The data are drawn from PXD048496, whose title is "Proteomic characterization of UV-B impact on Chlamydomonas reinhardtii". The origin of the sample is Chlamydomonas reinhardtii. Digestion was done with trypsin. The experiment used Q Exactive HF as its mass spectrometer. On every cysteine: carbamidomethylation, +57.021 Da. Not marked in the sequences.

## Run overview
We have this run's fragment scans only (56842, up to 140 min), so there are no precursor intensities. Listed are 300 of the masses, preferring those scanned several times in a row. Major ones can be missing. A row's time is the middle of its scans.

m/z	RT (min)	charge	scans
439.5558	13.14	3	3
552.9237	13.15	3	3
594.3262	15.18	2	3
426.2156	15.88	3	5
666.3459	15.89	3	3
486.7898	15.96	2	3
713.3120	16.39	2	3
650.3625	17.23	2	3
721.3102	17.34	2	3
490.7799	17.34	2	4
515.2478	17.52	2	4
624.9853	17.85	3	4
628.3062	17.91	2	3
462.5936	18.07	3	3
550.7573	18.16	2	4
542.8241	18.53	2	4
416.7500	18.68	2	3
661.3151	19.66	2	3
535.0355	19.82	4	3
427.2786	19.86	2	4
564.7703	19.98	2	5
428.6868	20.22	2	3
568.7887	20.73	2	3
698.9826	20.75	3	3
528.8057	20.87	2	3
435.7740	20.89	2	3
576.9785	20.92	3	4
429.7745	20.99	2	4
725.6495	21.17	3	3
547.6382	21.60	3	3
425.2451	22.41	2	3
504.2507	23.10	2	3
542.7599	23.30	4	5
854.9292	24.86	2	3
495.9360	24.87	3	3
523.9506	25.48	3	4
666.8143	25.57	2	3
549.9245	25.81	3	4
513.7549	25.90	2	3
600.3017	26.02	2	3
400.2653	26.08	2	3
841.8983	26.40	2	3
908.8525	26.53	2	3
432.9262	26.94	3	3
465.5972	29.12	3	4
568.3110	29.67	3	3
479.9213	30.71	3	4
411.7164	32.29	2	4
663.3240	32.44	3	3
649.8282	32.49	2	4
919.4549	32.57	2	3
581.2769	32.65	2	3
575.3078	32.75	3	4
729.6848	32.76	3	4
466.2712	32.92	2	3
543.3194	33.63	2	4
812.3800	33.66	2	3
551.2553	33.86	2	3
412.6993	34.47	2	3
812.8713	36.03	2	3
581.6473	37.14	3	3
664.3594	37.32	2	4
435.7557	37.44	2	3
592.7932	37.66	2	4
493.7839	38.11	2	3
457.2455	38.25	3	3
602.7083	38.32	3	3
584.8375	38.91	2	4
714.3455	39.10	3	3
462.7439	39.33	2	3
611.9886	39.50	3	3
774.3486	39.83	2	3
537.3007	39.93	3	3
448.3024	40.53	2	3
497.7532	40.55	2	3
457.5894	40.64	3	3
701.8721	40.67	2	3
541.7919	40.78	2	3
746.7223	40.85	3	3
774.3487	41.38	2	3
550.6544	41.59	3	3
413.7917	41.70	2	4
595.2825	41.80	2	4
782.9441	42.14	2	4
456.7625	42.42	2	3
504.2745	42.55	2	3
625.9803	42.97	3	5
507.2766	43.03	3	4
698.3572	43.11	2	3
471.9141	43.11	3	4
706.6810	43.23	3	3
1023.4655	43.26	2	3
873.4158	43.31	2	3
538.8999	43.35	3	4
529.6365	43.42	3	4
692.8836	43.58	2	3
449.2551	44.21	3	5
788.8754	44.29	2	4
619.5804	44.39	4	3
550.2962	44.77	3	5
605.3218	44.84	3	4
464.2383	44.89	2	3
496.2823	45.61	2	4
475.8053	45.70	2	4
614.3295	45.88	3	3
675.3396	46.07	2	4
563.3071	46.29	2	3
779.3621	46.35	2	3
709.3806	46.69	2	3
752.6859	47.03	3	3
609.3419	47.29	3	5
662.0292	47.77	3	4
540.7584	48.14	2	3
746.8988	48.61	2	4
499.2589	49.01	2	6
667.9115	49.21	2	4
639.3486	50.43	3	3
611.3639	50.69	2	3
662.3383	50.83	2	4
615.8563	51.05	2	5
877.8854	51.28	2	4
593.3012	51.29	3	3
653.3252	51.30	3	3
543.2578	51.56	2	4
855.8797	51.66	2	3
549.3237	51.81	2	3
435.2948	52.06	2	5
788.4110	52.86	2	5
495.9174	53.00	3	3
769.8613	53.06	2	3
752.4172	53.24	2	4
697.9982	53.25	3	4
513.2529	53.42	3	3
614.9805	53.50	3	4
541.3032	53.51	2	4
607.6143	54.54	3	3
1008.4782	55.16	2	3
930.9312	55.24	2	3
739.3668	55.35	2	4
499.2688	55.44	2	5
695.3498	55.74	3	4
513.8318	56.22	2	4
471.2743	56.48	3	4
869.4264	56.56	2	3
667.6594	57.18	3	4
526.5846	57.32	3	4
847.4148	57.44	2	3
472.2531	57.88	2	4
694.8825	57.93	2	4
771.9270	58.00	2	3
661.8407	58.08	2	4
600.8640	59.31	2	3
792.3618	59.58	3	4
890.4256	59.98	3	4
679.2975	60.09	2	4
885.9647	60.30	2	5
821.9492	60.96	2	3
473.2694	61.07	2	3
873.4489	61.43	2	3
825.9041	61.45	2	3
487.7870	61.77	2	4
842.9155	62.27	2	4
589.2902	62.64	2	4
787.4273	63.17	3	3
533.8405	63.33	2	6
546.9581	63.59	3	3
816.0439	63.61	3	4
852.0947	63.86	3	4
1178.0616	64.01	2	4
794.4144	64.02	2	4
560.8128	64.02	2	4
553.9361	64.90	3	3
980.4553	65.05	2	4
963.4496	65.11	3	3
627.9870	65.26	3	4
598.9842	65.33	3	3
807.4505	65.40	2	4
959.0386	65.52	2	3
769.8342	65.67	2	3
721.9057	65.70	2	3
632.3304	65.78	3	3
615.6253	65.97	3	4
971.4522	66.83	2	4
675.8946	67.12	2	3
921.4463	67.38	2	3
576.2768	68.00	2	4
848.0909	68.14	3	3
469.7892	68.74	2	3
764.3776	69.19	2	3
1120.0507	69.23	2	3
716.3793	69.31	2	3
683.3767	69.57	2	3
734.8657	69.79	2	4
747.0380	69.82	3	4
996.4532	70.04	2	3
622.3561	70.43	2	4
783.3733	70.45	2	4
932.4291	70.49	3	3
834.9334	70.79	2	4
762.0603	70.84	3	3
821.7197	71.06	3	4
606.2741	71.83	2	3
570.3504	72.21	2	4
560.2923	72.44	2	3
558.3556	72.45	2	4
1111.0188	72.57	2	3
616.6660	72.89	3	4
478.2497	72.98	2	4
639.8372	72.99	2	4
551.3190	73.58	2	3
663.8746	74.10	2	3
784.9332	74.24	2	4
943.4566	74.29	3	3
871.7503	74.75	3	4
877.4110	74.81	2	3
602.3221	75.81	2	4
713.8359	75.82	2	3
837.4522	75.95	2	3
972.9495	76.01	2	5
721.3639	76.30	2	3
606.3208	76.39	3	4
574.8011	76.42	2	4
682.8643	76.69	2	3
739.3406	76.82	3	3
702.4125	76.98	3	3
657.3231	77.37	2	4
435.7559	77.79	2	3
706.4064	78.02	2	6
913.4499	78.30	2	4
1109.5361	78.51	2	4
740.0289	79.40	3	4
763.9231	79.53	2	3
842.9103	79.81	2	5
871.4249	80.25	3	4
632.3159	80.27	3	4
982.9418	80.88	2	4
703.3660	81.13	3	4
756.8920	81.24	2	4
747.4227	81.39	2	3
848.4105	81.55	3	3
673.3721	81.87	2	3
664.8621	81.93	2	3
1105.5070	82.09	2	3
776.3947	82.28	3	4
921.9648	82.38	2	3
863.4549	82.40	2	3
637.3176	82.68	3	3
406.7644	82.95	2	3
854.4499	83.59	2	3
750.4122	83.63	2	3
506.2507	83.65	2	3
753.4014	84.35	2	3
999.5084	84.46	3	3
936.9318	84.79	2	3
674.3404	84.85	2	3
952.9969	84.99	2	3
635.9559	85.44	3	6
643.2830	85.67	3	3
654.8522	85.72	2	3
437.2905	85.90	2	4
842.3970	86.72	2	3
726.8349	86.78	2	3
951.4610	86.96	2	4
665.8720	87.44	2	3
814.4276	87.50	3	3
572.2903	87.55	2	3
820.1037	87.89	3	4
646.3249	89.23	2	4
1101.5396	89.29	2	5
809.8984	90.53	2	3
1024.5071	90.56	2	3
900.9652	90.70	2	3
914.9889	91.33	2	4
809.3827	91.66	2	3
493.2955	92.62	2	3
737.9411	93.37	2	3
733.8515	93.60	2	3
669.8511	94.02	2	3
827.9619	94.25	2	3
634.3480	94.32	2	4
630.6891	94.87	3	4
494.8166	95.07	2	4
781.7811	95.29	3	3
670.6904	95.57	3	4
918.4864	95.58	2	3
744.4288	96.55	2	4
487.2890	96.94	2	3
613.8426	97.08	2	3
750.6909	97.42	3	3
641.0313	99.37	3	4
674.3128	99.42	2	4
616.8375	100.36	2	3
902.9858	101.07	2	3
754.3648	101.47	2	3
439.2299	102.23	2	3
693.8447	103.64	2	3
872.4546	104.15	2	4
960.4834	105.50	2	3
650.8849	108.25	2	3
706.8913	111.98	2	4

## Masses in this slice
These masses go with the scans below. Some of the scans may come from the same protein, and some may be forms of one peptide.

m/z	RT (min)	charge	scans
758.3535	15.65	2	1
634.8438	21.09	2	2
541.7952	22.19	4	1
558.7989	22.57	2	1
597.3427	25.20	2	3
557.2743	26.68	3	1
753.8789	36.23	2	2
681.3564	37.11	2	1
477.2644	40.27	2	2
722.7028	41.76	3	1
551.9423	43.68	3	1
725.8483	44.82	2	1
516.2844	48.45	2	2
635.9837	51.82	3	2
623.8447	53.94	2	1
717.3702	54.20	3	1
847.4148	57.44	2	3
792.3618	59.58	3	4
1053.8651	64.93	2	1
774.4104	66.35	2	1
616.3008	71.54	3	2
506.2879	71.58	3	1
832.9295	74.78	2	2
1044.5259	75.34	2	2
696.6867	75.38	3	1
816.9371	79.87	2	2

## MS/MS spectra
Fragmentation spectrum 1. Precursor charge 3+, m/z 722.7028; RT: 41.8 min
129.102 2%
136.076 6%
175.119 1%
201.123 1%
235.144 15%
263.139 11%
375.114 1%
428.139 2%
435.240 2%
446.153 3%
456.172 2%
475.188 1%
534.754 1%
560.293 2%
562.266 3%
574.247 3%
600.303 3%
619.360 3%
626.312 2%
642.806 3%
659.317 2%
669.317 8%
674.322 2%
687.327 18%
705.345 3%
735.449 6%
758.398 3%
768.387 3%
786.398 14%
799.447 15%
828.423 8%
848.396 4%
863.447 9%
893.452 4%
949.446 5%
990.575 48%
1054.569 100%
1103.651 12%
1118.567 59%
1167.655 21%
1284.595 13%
Interpreted peaks:
175.119,y1 +R
435.240,y3 +M(+15.99)L
619.360,y5 +AI
863.447,y7 +PM(+15.99)
1118.567,y10 +PAS
263.139,b2 +YV
799.447,y7-CH4SO
1054.569,y10-CH4SO
1167.655,y11-CH4SO
600.303,b12-NH3++
235.144,a2
375.114,internal-SGDD
136.076,Y immonium
First choice: YVVSGDDAKLPASPM(+15.99)AIM(+15.99)LR - 90%
Source protein: Phosphoglycerate dehydrogenase (CHLRE_07g344400v5, A0A2K3DKV5)

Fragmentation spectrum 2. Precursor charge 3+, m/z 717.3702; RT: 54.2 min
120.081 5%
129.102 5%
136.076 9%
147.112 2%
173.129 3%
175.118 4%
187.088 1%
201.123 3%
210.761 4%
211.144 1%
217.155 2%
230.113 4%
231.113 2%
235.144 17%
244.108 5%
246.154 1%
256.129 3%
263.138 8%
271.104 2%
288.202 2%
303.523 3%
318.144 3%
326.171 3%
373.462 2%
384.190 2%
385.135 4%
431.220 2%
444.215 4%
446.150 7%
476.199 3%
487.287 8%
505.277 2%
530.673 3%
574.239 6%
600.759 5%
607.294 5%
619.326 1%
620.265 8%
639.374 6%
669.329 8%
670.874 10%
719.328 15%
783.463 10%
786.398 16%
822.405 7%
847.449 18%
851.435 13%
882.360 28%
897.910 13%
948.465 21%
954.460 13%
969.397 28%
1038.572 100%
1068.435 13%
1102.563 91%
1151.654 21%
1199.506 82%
Compared with scan 1, the neutral mass is about 16.00 Da lighter. Recurring here: scan 1's b2 and y1. Moved by the same mass: scan 1's y7 to 847.449, y10 to 1102.563.
Interpreted peaks:
175.118,y1 +R
288.202,y2 +L
847.449,y7
1102.563,y10 +PAS
851.435,y16++
263.138,b2 +YV
1038.572,y10-CH4SO
1151.654,y11-CH4SO
235.144,a2
256.129,internal-PAS
136.076,Y immonium
First choice: YVVSGDDAKLPASPM(+15.99)AIMLR - 50% or YVVSGDDAKLPASPMAIM(+15.99)LR - 35%
Localization is not certain.
Source protein: Phosphoglycerate dehydrogenase (CHLRE_07g344400v5, A0A2K3DKV5)

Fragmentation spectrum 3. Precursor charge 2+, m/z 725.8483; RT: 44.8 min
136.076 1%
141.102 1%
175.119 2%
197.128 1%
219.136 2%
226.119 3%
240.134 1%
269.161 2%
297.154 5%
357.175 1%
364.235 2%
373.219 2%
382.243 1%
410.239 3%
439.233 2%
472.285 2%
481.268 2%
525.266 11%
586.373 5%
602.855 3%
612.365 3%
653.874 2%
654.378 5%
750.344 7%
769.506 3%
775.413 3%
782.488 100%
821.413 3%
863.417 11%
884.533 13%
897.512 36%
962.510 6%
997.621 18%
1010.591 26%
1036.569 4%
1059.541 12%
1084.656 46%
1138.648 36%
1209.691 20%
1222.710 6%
Interpreted peaks: none
First choice: no peptide assigned

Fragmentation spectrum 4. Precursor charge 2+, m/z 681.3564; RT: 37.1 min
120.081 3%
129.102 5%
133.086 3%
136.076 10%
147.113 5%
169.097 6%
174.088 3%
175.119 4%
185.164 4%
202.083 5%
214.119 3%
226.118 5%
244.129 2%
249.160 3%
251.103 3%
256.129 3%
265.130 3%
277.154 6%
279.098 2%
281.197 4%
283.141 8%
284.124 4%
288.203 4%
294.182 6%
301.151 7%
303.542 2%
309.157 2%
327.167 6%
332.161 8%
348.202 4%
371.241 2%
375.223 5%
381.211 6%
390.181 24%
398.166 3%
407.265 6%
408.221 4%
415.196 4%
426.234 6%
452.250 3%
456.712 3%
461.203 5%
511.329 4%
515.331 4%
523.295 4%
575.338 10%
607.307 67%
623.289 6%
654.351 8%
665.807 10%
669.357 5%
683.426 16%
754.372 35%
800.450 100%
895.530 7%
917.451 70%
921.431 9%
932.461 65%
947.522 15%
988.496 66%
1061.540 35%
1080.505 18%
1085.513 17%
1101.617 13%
Interpreted peaks:
147.113,y1 +K
375.223,y3 +LD
575.338,y5 +TV
800.450,y7 +PQ
947.522,y8 +F
202.083,b2 +NS
301.151,b3 +V
415.196,b4 +N
129.102,y1-H2O
244.129,y2-H2O
283.141,b3-H2O
284.124,b3-NH3
398.166,b4-NH3
174.088,a2
309.157,internal-PQT-H2O
327.167,internal-PQT
426.234,internal-PQTV
654.351,internal-PQTVLD
120.081,F immonium
First choice: NSVNFPQTVLDK - 99%
Source protein: Phosphoglycerate dehydrogenase (CHLRE_07g344400v5, A0A2K3DKV5)

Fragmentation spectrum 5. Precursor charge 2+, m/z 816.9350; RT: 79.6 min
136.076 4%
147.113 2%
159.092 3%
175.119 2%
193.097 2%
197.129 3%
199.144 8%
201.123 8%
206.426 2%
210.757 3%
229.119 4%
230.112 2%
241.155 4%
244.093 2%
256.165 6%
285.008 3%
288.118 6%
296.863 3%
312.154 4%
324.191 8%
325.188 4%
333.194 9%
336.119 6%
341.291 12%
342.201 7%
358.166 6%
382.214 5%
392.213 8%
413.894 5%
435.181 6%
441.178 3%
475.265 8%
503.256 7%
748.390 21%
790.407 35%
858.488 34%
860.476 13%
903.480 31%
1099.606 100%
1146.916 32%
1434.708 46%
Interpreted peaks:
147.113,y1 +K
333.194,y2 +W
475.265,y4 +AA
790.407,y7 +SLD
1099.606,y10 +PVL
199.144,b2 +VV
256.165,b3 +G
197.129,internal-PV
201.123,internal-LS
229.119,internal-LD
312.154,internal-DPV
336.119,internal-GYD
136.076,Y immonium
159.092,W immonium
First choice: VVGYDPVLSLDAAWK - 99%
Source protein: Phosphoglycerate dehydrogenase (CHLRE_07g344400v5, A0A2K3DKV5)

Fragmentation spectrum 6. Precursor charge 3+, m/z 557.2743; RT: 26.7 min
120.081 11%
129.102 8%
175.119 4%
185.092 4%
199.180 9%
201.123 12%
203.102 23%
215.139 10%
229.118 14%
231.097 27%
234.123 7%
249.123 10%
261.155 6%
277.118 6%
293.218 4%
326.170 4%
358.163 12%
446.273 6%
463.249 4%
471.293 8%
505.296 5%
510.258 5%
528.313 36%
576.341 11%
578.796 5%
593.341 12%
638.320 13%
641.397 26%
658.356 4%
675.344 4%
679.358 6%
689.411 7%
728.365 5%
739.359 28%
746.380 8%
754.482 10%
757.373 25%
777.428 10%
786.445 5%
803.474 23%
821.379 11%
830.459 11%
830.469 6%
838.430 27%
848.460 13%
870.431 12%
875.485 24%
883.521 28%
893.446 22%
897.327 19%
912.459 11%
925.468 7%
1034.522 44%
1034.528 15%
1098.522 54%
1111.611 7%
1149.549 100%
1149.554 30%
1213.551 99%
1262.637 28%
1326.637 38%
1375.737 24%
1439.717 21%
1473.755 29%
Interpreted peaks:
912.459,y7
1098.522,y9 +GE
1213.551,y10 +D
1326.637,y11 +I
1439.717,y12 +I
231.097,b2 +TE
129.102,y1-H2O
777.428,y6-CH4SO
848.460,y7-CH4SO
1034.522,y9-CH4SO
1149.554,y10-CH4SO
1262.637,y11-CH4SO
326.170,b3-H2O
203.102,a2
First choice: TEIIDGEALRDM(+15.99)YK - 90%
Source protein: Phosphoglycerate dehydrogenase (CHLRE_07g344400v5, A0A2K3DKV5)
Further peaks fit a co-eluting peptide: VEEILGPINK [z=2] - b2 229.118, y2 261.155, b3 358.163, y4 471.293, y5 528.313, y6 641.397, y7 754.482, y8 883.521

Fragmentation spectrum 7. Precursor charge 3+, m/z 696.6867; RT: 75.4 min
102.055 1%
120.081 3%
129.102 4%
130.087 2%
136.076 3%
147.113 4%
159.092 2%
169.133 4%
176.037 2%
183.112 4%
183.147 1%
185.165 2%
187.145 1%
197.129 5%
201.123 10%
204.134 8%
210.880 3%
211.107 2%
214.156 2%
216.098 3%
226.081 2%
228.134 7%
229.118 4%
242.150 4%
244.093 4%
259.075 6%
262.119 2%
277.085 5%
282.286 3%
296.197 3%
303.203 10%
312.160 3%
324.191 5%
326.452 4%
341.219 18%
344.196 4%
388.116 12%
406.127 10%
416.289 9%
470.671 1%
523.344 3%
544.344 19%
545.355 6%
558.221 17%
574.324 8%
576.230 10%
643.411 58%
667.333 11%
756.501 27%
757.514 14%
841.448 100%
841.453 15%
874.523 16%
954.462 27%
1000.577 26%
Interpreted peaks:
147.113,y1 +K
344.196,y7++
841.453,y9 +PG
176.037,b1 +(+27.99)-M(+15.99)
277.085,b2 +T
406.127,b3 +E
576.230,b5 +LG
129.102,y1-H2O
130.087,y1-NH3
259.075,b2-H2O
388.116,b3-H2O
558.221,b5-H2O
102.055,E immonium
120.081,F immonium
First choice: (+27.99)-M(+15.99)TELGIPVFNTPGANANAVK - 40%
Source protein: Phosphoglycerate dehydrogenase (CHLRE_07g344400v5, A0A2K3DKV5), if the peptide is right

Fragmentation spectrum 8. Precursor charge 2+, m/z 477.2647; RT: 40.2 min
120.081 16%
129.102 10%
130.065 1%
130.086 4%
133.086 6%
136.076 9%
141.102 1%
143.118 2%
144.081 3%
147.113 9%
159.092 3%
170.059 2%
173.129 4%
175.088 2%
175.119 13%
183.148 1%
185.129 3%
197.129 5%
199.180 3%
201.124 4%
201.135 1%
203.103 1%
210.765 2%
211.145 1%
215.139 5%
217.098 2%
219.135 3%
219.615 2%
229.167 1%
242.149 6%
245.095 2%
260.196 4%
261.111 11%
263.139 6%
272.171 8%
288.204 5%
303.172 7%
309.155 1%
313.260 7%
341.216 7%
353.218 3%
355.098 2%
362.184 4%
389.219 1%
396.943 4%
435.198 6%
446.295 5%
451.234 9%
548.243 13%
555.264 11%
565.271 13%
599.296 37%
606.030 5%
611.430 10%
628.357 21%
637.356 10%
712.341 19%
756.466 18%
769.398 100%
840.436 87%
Interpreted peaks:
175.119,y1 +R
599.296,y4 +FNY
769.398,y6 +GL
840.436,y7 +A
185.129,b2 +LA
242.149,b3 +G
435.198,y3-NH3
389.219,internal-AGLF
120.081,F immonium
136.076,Y immonium
First choice: LAGLFNYR - 98%
Source protein: Uncharacterized protein (CHLRE_08g380201v5, A0A2K3DHZ1)

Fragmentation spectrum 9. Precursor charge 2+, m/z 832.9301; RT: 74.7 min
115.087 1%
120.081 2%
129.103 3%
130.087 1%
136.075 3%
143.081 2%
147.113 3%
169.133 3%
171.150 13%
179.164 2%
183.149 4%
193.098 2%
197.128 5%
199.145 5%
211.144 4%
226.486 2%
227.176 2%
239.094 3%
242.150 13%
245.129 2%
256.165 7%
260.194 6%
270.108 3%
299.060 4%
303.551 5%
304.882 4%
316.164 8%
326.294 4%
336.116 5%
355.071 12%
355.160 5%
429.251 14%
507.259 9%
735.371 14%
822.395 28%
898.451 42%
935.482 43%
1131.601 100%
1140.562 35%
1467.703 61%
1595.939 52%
Relative to scan 5, the neutral mass is about 31.99 Da heavier. Recurring here: scan 5's b2, b3 and y1. Moved by the same mass: that scan's y4 to 507.259, y7 to 822.395, y10 to 1131.601.
Interpreted peaks:
147.113,y1 +K
507.259,y4 +AAW(+31.99)
735.371,y6 +LD
822.395,y7 +S
935.482,y8 +L
1131.601,y10 +PV
199.145,b2 +VV
256.165,b3 +G
129.103,y1-H2O
130.087,y1-NH3
171.150,a2
115.087,internal-AA-CO
143.081,internal-AA
169.133,internal-PV-CO
197.128,internal-PV
136.075,Y immonium
First choice: VVGYDPVLSLDAAW(+31.99)K - 85%
Source protein: Phosphoglycerate dehydrogenase (CHLRE_07g344400v5, A0A2K3DKV5)

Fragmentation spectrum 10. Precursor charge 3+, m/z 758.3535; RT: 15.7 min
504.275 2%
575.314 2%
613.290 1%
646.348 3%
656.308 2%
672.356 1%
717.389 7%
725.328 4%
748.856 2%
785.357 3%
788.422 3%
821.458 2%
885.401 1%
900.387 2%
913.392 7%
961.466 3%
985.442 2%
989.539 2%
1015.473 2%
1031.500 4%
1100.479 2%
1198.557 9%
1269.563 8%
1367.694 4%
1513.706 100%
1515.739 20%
Interpreted peaks:
504.275,y6
575.314,y7 +A
646.348,y8 +A
717.389,y9 +A
788.422,y10 +A
1031.500,y13 +DGA
613.290,b7
First choice: AAEQAAAAAGAGGDEDGAAAAAAAAGSK as its M+1 isotope - 90%
Source protein: Uncharacterized protein (CHLRE_03g159950v5, A0A2K3DWB6)

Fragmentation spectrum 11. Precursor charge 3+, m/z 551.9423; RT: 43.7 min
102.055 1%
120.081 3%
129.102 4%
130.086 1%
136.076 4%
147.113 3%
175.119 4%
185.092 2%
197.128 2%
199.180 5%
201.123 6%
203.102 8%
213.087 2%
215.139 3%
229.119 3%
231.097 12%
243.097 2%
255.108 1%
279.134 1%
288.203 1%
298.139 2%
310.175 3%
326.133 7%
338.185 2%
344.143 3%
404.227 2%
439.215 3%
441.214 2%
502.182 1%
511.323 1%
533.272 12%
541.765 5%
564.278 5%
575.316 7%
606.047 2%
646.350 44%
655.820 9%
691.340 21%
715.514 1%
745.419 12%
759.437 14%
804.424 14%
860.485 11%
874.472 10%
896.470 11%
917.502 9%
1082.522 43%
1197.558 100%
Relative to scan 6, this peptide measures about 16.00 Da lighter. Shared peaks include that scan's b2. Shifted by that mass: scan 6's y7 to 896.470, y9 to 1082.522, y10 to 1197.558.
Interpreted peaks:
147.113,y1 +K
310.175,y2 +Y
441.214,y3 +M
896.470,y7
1082.522,y9 +GE
541.765,y9++
1197.558,y10 +D
655.820,y11++ +I
231.097,b2 +TE
129.102,y1-H2O
130.086,y1-NH3
213.087,b2-H2O
203.102,a2
201.123,internal-ID-CO
229.119,internal-ID
102.055,E immonium
136.076,Y immonium
First choice: TEIIDGEALRDMYK - 99%
Source protein: Phosphoglycerate dehydrogenase (CHLRE_07g344400v5, A0A2K3DKV5)

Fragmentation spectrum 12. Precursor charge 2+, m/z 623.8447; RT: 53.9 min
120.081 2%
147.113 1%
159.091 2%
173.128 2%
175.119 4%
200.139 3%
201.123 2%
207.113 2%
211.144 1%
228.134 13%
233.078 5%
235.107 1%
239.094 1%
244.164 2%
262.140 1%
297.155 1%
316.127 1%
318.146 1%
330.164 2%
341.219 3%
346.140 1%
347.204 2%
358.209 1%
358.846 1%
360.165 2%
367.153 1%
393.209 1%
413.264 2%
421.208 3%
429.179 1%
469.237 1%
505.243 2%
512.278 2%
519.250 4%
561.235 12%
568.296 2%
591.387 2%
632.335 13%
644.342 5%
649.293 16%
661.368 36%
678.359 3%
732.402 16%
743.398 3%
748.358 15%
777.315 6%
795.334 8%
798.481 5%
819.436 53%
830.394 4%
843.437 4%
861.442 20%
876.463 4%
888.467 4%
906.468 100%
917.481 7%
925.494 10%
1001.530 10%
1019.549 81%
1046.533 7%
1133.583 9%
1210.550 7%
Interpreted peaks:
175.119,y1 +R
661.368,y5
732.402,y6 +A
819.436,y7 +S
906.468,y8 +S
1019.549,y9 +L
228.134,b2 +LN
341.219,b3 +L
644.342,y5-NH3
200.139,a2
173.128,internal-LS-CO
201.123,internal-LS
120.081,F immonium
First choice: LNLSSAPFLER - 99%
Source protein: Eukaryotic translation initiation factor 3 subunit H (CHLRE_16g676314v5, A8JBC8)

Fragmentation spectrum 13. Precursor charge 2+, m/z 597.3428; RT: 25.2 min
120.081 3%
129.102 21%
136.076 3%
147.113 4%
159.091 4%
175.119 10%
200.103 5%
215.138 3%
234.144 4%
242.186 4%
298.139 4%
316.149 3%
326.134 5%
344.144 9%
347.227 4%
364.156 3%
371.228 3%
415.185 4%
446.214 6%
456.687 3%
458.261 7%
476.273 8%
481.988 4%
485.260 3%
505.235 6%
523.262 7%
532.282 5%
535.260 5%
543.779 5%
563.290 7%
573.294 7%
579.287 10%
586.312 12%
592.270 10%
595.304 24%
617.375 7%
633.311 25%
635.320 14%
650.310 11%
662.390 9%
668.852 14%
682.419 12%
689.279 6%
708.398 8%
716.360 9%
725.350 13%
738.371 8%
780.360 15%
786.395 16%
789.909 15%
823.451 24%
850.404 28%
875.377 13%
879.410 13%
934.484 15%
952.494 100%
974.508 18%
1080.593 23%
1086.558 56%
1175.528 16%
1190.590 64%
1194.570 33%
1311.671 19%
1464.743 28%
Interpreted peaks:
147.113,y1 +K
234.144,y2 +S
347.227,y3 +L
476.273,y4 +E
823.451,y7 +SFI
952.494,y8 +E
1080.593,y9 +K
242.186,b2 +LK
371.228,b3 +E
458.261,b4 +S
129.102,y1-H2O
934.484,y8-H2O
532.282,y9-NH3++
120.081,F immonium
First choice: LKESFIELSK - 99%
Source protein: Eukaryotic translation initiation factor 3 subunit H (CHLRE_16g676314v5, A8JBC8)

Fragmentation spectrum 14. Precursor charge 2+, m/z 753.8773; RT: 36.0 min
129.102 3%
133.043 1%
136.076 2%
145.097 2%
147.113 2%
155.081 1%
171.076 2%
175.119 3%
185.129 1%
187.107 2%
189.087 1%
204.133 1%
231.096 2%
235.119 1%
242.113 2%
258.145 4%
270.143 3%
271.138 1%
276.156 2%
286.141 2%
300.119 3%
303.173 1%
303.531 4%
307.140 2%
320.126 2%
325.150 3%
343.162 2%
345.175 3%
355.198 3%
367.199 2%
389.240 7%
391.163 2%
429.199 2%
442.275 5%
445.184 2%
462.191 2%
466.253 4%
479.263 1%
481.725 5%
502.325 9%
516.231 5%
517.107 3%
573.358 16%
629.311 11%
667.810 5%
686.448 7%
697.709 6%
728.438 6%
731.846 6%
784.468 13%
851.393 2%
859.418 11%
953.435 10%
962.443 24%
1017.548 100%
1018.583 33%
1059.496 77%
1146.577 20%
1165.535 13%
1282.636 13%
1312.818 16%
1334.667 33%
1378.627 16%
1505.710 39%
Interpreted peaks:
147.113,y1 +K
276.156,y2 +E
389.240,y3 +L
502.325,y4 +L
573.358,y5 +A
686.448,y6 +I
1017.548,y9 +SDE
1146.577,y10 +E
1334.667,y12 +ST
129.102,y1-H2O
258.145,y2-H2O
155.081,b2-H2O
242.113,b3-H2O
343.162,b4-H2O
145.097,a2
429.199,internal-DEIA
First choice: ATSTESDEIALLEK - 99%
Source protein: Phosphoglycerate dehydrogenase (CHLRE_07g344400v5, A0A2K3DKV5)

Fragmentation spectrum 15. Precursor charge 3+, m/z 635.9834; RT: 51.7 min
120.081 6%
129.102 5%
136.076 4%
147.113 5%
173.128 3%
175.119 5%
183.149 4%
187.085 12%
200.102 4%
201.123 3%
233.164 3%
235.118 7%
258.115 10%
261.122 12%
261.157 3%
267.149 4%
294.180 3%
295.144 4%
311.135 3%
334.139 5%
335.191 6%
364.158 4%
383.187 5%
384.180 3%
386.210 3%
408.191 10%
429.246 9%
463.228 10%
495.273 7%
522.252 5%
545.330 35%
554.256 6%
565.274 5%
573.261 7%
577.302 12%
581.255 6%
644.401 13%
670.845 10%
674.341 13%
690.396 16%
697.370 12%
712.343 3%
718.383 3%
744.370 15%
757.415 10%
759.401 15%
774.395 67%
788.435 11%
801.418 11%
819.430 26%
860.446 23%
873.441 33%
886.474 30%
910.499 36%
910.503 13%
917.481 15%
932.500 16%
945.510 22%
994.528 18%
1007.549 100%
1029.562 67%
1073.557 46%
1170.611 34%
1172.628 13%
Interpreted peaks:
147.113,y1 +K
335.191,y3 +ST
545.330,y5 +PL
644.401,y6 +V
910.499,y8 +HE
1007.549,y9 +P
670.845,y12++ +FAD
744.370,y13++ +F
129.102,y1-H2O
495.273,y9-H2O++
334.139,internal-FAD
364.158,internal-PHE
408.191,internal-PYF
463.228,internal-PHEV
120.081,F immonium
136.076,Y immonium
First choice: ASPYFFADPHEVPLSTK - 99%
Source protein: Uncharacterized protein (CHLRE_08g380201v5, A0A2K3DHZ1)

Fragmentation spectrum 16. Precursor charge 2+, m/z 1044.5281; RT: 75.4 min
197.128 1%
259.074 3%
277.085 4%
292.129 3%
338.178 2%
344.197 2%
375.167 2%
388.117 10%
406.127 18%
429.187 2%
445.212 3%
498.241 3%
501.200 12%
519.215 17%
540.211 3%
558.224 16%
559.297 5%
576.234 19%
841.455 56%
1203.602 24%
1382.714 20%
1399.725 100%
Interpreted peaks:
841.455,y9
1203.602,y12 +FNT
1399.725,y14 +PV
277.085,b2 +(+27.99)-M(+15.99)T
406.127,b3 +E
519.215,b4 +L
576.234,b5 +G
1382.714,y14-NH3
259.074,b2-H2O
388.117,b3-H2O
501.200,b4-H2O
558.224,b5-H2O
197.128,internal-PV
344.197,internal-PVF
First choice: (+27.99)-M(+15.99)TELGIPVFNTPGANANAVK - 35%
Source protein: Phosphoglycerate dehydrogenase (CHLRE_07g344400v5, A0A2K3DKV5), if the peptide is right

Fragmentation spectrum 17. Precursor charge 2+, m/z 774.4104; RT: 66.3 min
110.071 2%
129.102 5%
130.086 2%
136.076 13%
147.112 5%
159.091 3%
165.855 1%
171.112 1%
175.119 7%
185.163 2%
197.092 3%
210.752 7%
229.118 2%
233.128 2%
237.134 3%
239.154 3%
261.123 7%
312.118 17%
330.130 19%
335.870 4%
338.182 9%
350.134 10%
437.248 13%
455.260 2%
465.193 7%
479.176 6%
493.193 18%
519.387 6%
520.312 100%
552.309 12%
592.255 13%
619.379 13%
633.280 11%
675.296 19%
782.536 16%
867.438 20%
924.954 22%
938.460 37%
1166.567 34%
Interpreted peaks:
147.112,y1 +K
520.312,y4 +PYI
619.379,y5 +V
330.130,b3 +(+27.99)-VSD
493.193,b4 +Y
592.255,b5 +V
129.102,y1-H2O
130.086,y1-NH3
197.092,b2-H2O
312.118,b3-H2O
675.296,b6-H2O
465.193,a4
233.128,internal-PY-CO
237.134,internal-VH
261.123,internal-PY
338.182,internal-TVH
437.248,internal-VTVH
110.071,H immonium
136.076,Y immonium
First choice: (+27.99)-VSDYVTVHVPYIK - 90%
Source protein: Phosphoglycerate dehydrogenase (CHLRE_07g344400v5, A0A2K3DKV5)

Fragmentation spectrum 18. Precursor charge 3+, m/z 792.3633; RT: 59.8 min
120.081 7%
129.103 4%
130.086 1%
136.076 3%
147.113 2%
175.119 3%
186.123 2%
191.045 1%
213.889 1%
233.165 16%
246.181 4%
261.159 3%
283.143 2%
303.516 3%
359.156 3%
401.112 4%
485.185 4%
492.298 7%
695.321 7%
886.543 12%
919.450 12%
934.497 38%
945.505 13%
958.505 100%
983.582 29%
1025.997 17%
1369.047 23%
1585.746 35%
Interpreted peaks:
147.113,y1 +K
246.181,y2 +V
958.505,y8
261.159,b2 +FI
129.103,y1-H2O
130.086,y1-NH3
1585.746,y14-CH4SO
233.165,a2
120.081,F immonium
136.076,Y immonium
First choice: FIGNM(+15.99)FDDEM(+15.99)GKPGTFFYVK - 60%
Source protein: a variant or close relative of Phosphoglycerate dehydrogenase (CHLRE_07g344400v5, A0A2K3DKV5), if the peptide is right

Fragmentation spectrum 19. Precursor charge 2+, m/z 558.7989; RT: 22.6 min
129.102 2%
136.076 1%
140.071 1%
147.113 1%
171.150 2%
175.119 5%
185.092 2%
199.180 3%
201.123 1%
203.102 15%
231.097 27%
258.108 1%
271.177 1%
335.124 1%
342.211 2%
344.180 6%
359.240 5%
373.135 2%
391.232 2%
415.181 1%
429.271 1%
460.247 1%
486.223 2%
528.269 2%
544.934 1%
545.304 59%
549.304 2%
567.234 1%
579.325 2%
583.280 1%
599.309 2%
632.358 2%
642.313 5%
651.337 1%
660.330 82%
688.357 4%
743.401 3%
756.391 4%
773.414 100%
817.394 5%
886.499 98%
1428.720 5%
Against scan 11, the neutral mass is about 537.22 Da lighter. Shared peaks include scan 11's b2. Moved by the same mass: scan 11's y7 to 359.240 (y3 here), y9 to 545.304 (y5 here), y10 to 660.330 (y6 here).
Interpreted peaks:
175.119,y1 +R
359.240,y3 +AL
545.304,y5 +GE
660.330,y6 +D
773.414,y7 +I
886.499,y8 +I
231.097,b2 +TE
344.180,b3 +I
271.177,y2-NH3
342.211,y3-NH3
756.391,y7-NH3
203.102,a2
258.108,internal-GEA
373.135,internal-DGEA
415.181,internal-IDGE
First choice: TEIIDGEALR - 99%
Source protein: Phosphoglycerate dehydrogenase (CHLRE_07g344400v5, A0A2K3DKV5)

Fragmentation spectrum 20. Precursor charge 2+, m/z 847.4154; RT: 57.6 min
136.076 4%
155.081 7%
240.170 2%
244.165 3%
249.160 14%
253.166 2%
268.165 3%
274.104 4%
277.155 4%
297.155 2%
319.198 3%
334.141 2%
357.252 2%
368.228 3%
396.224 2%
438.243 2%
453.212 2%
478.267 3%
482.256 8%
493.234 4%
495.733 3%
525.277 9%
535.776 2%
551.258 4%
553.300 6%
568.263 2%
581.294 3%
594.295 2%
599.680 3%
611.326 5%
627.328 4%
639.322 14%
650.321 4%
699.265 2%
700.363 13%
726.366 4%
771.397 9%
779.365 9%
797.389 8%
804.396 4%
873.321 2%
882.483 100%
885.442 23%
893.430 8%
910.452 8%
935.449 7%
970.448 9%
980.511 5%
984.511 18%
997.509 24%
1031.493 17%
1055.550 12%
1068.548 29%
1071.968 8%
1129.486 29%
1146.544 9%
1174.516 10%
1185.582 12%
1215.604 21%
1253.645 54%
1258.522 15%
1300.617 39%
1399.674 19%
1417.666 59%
Interpreted peaks:
244.165,y2 +PK
438.243,y4 +GH
525.277,y5 +S
882.483,y8 +PFL
997.509,y9 +D
1068.548,y10 +A
1215.604,y11 +F
1417.666,y13 +SD
277.155,b2 +YI
1399.674,y13-H2O
249.160,a2
334.141,internal-DFA
639.322,internal-PFLSGH
136.076,Y immonium
First choice: YISDFADPFLSGHPK - 99%
Source protein: Phosphoglycerate dehydrogenase (CHLRE_07g344400v5, A0A2K3DKV5)

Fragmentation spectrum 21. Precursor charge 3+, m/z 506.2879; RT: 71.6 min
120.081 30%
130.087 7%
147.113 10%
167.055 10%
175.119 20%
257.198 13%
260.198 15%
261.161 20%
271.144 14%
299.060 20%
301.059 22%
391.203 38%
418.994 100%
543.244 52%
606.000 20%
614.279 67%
Interpreted peaks:
147.113,y1 +K
260.198,y2 +L
543.244,b5
614.279,b6 +A
130.087,y1-NH3
120.081,F immonium
First choice: RGDVDAVNIFAVLK - 85%
Source protein: Nudix hydrolase domain-containing protein (CHLRE_16g658075v5, A0A2K3CTD0)

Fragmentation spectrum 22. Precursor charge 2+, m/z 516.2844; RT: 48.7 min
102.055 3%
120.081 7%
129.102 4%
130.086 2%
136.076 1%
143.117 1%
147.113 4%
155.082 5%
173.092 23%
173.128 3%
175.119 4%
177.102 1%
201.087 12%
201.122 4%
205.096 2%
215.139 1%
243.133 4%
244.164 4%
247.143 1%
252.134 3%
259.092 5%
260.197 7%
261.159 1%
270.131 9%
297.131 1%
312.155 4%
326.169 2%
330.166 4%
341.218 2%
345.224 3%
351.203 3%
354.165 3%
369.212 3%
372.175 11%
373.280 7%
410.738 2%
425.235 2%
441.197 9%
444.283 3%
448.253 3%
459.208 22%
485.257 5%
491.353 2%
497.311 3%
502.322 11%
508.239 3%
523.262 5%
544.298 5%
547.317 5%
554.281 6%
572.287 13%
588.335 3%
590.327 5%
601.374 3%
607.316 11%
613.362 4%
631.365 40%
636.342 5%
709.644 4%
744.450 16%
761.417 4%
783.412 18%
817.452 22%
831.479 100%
Interpreted peaks:
147.113,y1 +K
260.197,y2 +L
373.280,y3 +L
502.322,y4 +E
631.365,y5 +E
744.450,y6 +L
831.479,y7 +S
201.087,b2 +AE
129.102,y1-H2O
130.086,y1-NH3
173.092,a2
173.128,internal-SL-CO
201.122,internal-SL
215.139,internal-LE-CO
243.133,internal-LE
259.092,internal-EE
312.155,internal-ESL-H2O
330.166,internal-ESL
354.165,internal-LEE-H2O
372.175,internal-LEE
459.208,internal-ESLE
485.257,internal-LEEL
102.055,E immonium
First choice: AESLEELLK - 99%
Source protein: a variant or close relative of Phosphoglycerate dehydrogenase (CHLRE_07g344400v5, A0A2K3DKV5)

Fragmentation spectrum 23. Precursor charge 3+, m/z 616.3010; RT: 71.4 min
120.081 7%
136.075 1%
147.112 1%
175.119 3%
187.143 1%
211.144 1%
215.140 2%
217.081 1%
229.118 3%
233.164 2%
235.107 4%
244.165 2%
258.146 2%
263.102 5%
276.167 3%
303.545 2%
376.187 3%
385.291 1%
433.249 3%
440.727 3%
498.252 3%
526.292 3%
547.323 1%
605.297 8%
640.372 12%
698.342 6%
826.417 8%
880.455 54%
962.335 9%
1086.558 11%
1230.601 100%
Interpreted peaks:
147.112,y1 +K
526.292,y4 +HLE
880.455,y7 +PEQ
440.727,y7++
498.252,y8++ +D
229.118,b2 +LD
376.187,b3 +F
258.146,y2-H2O
120.081,F immonium
First choice: LDFLTDFDPEQHLEK - 90%
Source protein: Uncharacterized protein (CHLRE_08g380201v5, A0A2K3DHZ1)

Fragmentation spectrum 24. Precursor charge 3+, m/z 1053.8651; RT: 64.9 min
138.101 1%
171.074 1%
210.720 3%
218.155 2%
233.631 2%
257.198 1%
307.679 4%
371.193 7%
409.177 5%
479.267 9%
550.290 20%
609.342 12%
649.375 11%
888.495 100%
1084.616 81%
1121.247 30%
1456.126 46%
Interpreted peaks:
479.267,y4
550.290,y5 +A
649.375,y6 +V
888.495,y9 +PAA
1084.616,y11 +PV
371.193,b4
First choice: VVGDVLANSTSVGM(+15.99)APNTEESPVPAAVAGQFK as its M+1 isotope - 60%
Source protein: Uncharacterized protein (CHLRE_08g380201v5, A0A2K3DHZ1), if the peptide is right

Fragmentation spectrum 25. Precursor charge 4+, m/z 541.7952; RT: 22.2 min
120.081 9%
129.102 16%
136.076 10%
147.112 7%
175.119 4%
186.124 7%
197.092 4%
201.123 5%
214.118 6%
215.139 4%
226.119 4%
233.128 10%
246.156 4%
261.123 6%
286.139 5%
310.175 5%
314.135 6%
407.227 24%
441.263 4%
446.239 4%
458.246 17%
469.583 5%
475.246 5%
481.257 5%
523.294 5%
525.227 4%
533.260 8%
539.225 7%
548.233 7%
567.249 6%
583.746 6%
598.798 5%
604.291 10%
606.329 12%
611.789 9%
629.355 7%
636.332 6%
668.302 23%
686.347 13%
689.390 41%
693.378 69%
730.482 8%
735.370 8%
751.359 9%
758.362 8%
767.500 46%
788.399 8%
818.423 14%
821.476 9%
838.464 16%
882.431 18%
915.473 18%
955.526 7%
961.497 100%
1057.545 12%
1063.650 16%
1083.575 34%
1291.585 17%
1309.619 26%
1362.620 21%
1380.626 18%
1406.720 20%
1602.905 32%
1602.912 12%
Interpreted peaks:
175.119,y1 +R
693.378,y7
821.476,y8 +K
1602.905,y15
120.081,F immonium
First choice: NSVNFPQTVLDKKPGHIGGR - 85%
Source protein: Phosphoglycerate dehydrogenase (CHLRE_07g344400v5, A0A2K3DKV5)

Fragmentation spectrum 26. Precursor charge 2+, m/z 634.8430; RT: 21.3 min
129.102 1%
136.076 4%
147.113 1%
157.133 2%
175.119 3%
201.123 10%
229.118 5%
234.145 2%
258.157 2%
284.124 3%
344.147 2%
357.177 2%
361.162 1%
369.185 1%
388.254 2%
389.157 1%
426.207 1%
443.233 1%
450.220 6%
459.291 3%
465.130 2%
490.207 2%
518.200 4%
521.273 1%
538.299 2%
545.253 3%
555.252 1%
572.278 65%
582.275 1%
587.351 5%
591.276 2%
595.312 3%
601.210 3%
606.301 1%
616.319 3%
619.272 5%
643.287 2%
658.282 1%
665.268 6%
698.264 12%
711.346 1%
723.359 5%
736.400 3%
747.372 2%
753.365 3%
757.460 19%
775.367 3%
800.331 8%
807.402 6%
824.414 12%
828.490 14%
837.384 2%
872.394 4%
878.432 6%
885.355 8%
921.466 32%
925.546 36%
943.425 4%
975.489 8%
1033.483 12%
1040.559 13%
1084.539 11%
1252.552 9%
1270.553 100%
Interpreted peaks:
147.113,y1 +K
388.254,y4 +GLA
459.291,y5 +A
587.351,y6 +Q
757.460,y8 +GL
828.490,y9 +A
925.546,y10 +P
1040.559,y11 +D
229.118,b2 +VE
344.147,b3 +D
129.102,y1-H2O
201.123,a2
284.124,internal-DPA
538.299,internal-PAGLQA
First choice: VEDPAGLQAGLAK - 99%
Source protein: Phosphoglycerate dehydrogenase (CHLRE_07g344400v5, A0A2K3DKV5)

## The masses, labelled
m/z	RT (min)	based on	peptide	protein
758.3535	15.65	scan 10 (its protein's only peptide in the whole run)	AAEQAAAAAGAGGDEDGAAAAAAAAGSK as its M+1 isotope	Uncharacterized protein (A0A2K3DWB6) (rests on one peptide)
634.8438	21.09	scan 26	VEDPAGLQAGLAK	Phosphoglycerate dehydrogenase (A0A2K3DKV5)
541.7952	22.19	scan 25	NSVNFPQTVLDKKPGHIGGR	Phosphoglycerate dehydrogenase (A0A2K3DKV5)
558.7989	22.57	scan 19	TEIIDGEALR	Phosphoglycerate dehydrogenase (A0A2K3DKV5)
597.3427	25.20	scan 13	LKESFIELSK	Eukaryotic translation initiation factor 3 subunit H (A8JBC8)
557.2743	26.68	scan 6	TEIIDGEALRDM(+15.99)YK	Phosphoglycerate dehydrogenase (A0A2K3DKV5)
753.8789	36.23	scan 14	ATSTESDEIALLEK	Phosphoglycerate dehydrogenase (A0A2K3DKV5)
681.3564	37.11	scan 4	NSVNFPQTVLDK	Phosphoglycerate dehydrogenase (A0A2K3DKV5)
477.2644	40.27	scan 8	LAGLFNYR	Uncharacterized protein (A0A2K3DHZ1)
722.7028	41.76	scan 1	YVVSGDDAKLPASPM(+15.99)AIM(+15.99)LR	Phosphoglycerate dehydrogenase (A0A2K3DKV5)
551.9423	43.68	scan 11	TEIIDGEALRDMYK	Phosphoglycerate dehydrogenase (A0A2K3DKV5)
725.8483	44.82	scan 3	no label	-
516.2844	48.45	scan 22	AESLEELLK	a variant or close relative of Phosphoglycerate dehydrogenase (A0A2K3DKV5)
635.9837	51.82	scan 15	ASPYFFADPHEVPLSTK	Uncharacterized protein (A0A2K3DHZ1)
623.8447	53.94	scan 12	LNLSSAPFLER	Eukaryotic translation initiation factor 3 subunit H (A8JBC8)
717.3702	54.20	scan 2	YVVSGDDAKLPASPM(+15.99)AIMLR (site uncertain)	Phosphoglycerate dehydrogenase (A0A2K3DKV5)
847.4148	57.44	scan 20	YISDFADPFLSGHPK	Phosphoglycerate dehydrogenase (A0A2K3DKV5)
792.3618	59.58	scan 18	FIGNM(+15.99)FDDEM(+15.99)GKPGTFFYVK (uncertain)	a variant or close relative of Phosphoglycerate dehydrogenase (A0A2K3DKV5), if the peptide is right
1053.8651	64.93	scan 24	VVGDVLANSTSVGM(+15.99)APNTEESPVPAAVAGQFK as its M+1 isotope (uncertain)	Uncharacterized protein (A0A2K3DHZ1), if the peptide is right
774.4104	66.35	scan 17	(+27.99)-VSDYVTVHVPYIK	Phosphoglycerate dehydrogenase (A0A2K3DKV5)
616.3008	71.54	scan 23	LDFLTDFDPEQHLEK	Uncharacterized protein (A0A2K3DHZ1)
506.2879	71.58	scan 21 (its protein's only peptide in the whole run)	RGDVDAVNIFAVLK	Nudix hydrolase domain-containing protein (A0A2K3CTD0) (rests on one peptide)
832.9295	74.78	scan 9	VVGYDPVLSLDAAW(+31.99)K	Phosphoglycerate dehydrogenase (A0A2K3DKV5)
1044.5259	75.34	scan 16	(+27.99)-M(+15.99)TELGIPVFNTPGANANAVK (only a guess)	Phosphoglycerate dehydrogenase (A0A2K3DKV5), if the peptide is right
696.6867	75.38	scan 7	(+27.99)-M(+15.99)TELGIPVFNTPGANANAVK (only a guess)	Phosphoglycerate dehydrogenase (A0A2K3DKV5), if the peptide is right
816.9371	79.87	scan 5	VVGYDPVLSLDAAWK	Phosphoglycerate dehydrogenase (A0A2K3DKV5)

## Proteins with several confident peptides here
- Scans 1, 2, 4, 5, 6, 9, 11, 14, 17, 19, 20, 22, 25 and 26: 11 peptides of Phosphoglycerate dehydrogenase (CHLRE_07g344400v5, A0A2K3DKV5) or of its close relatives. Scans 7, 16 and 18 may belong here too.
- Scans 8, 15 and 23: 3 peptides of Uncharacterized protein (CHLRE_08g380201v5, A0A2K3DHZ1). These scans cover residues 68-82, 132-148 and 250-257 of its 566 residues. Scan 24 may belong here too.
- Scans 12 and 13: 2 peptides of Eukaryotic translation initiation factor 3 subunit H (CHLRE_16g676314v5, A8JBC8). These scans cover residues 147-156 and 210-220 of its 330 residues.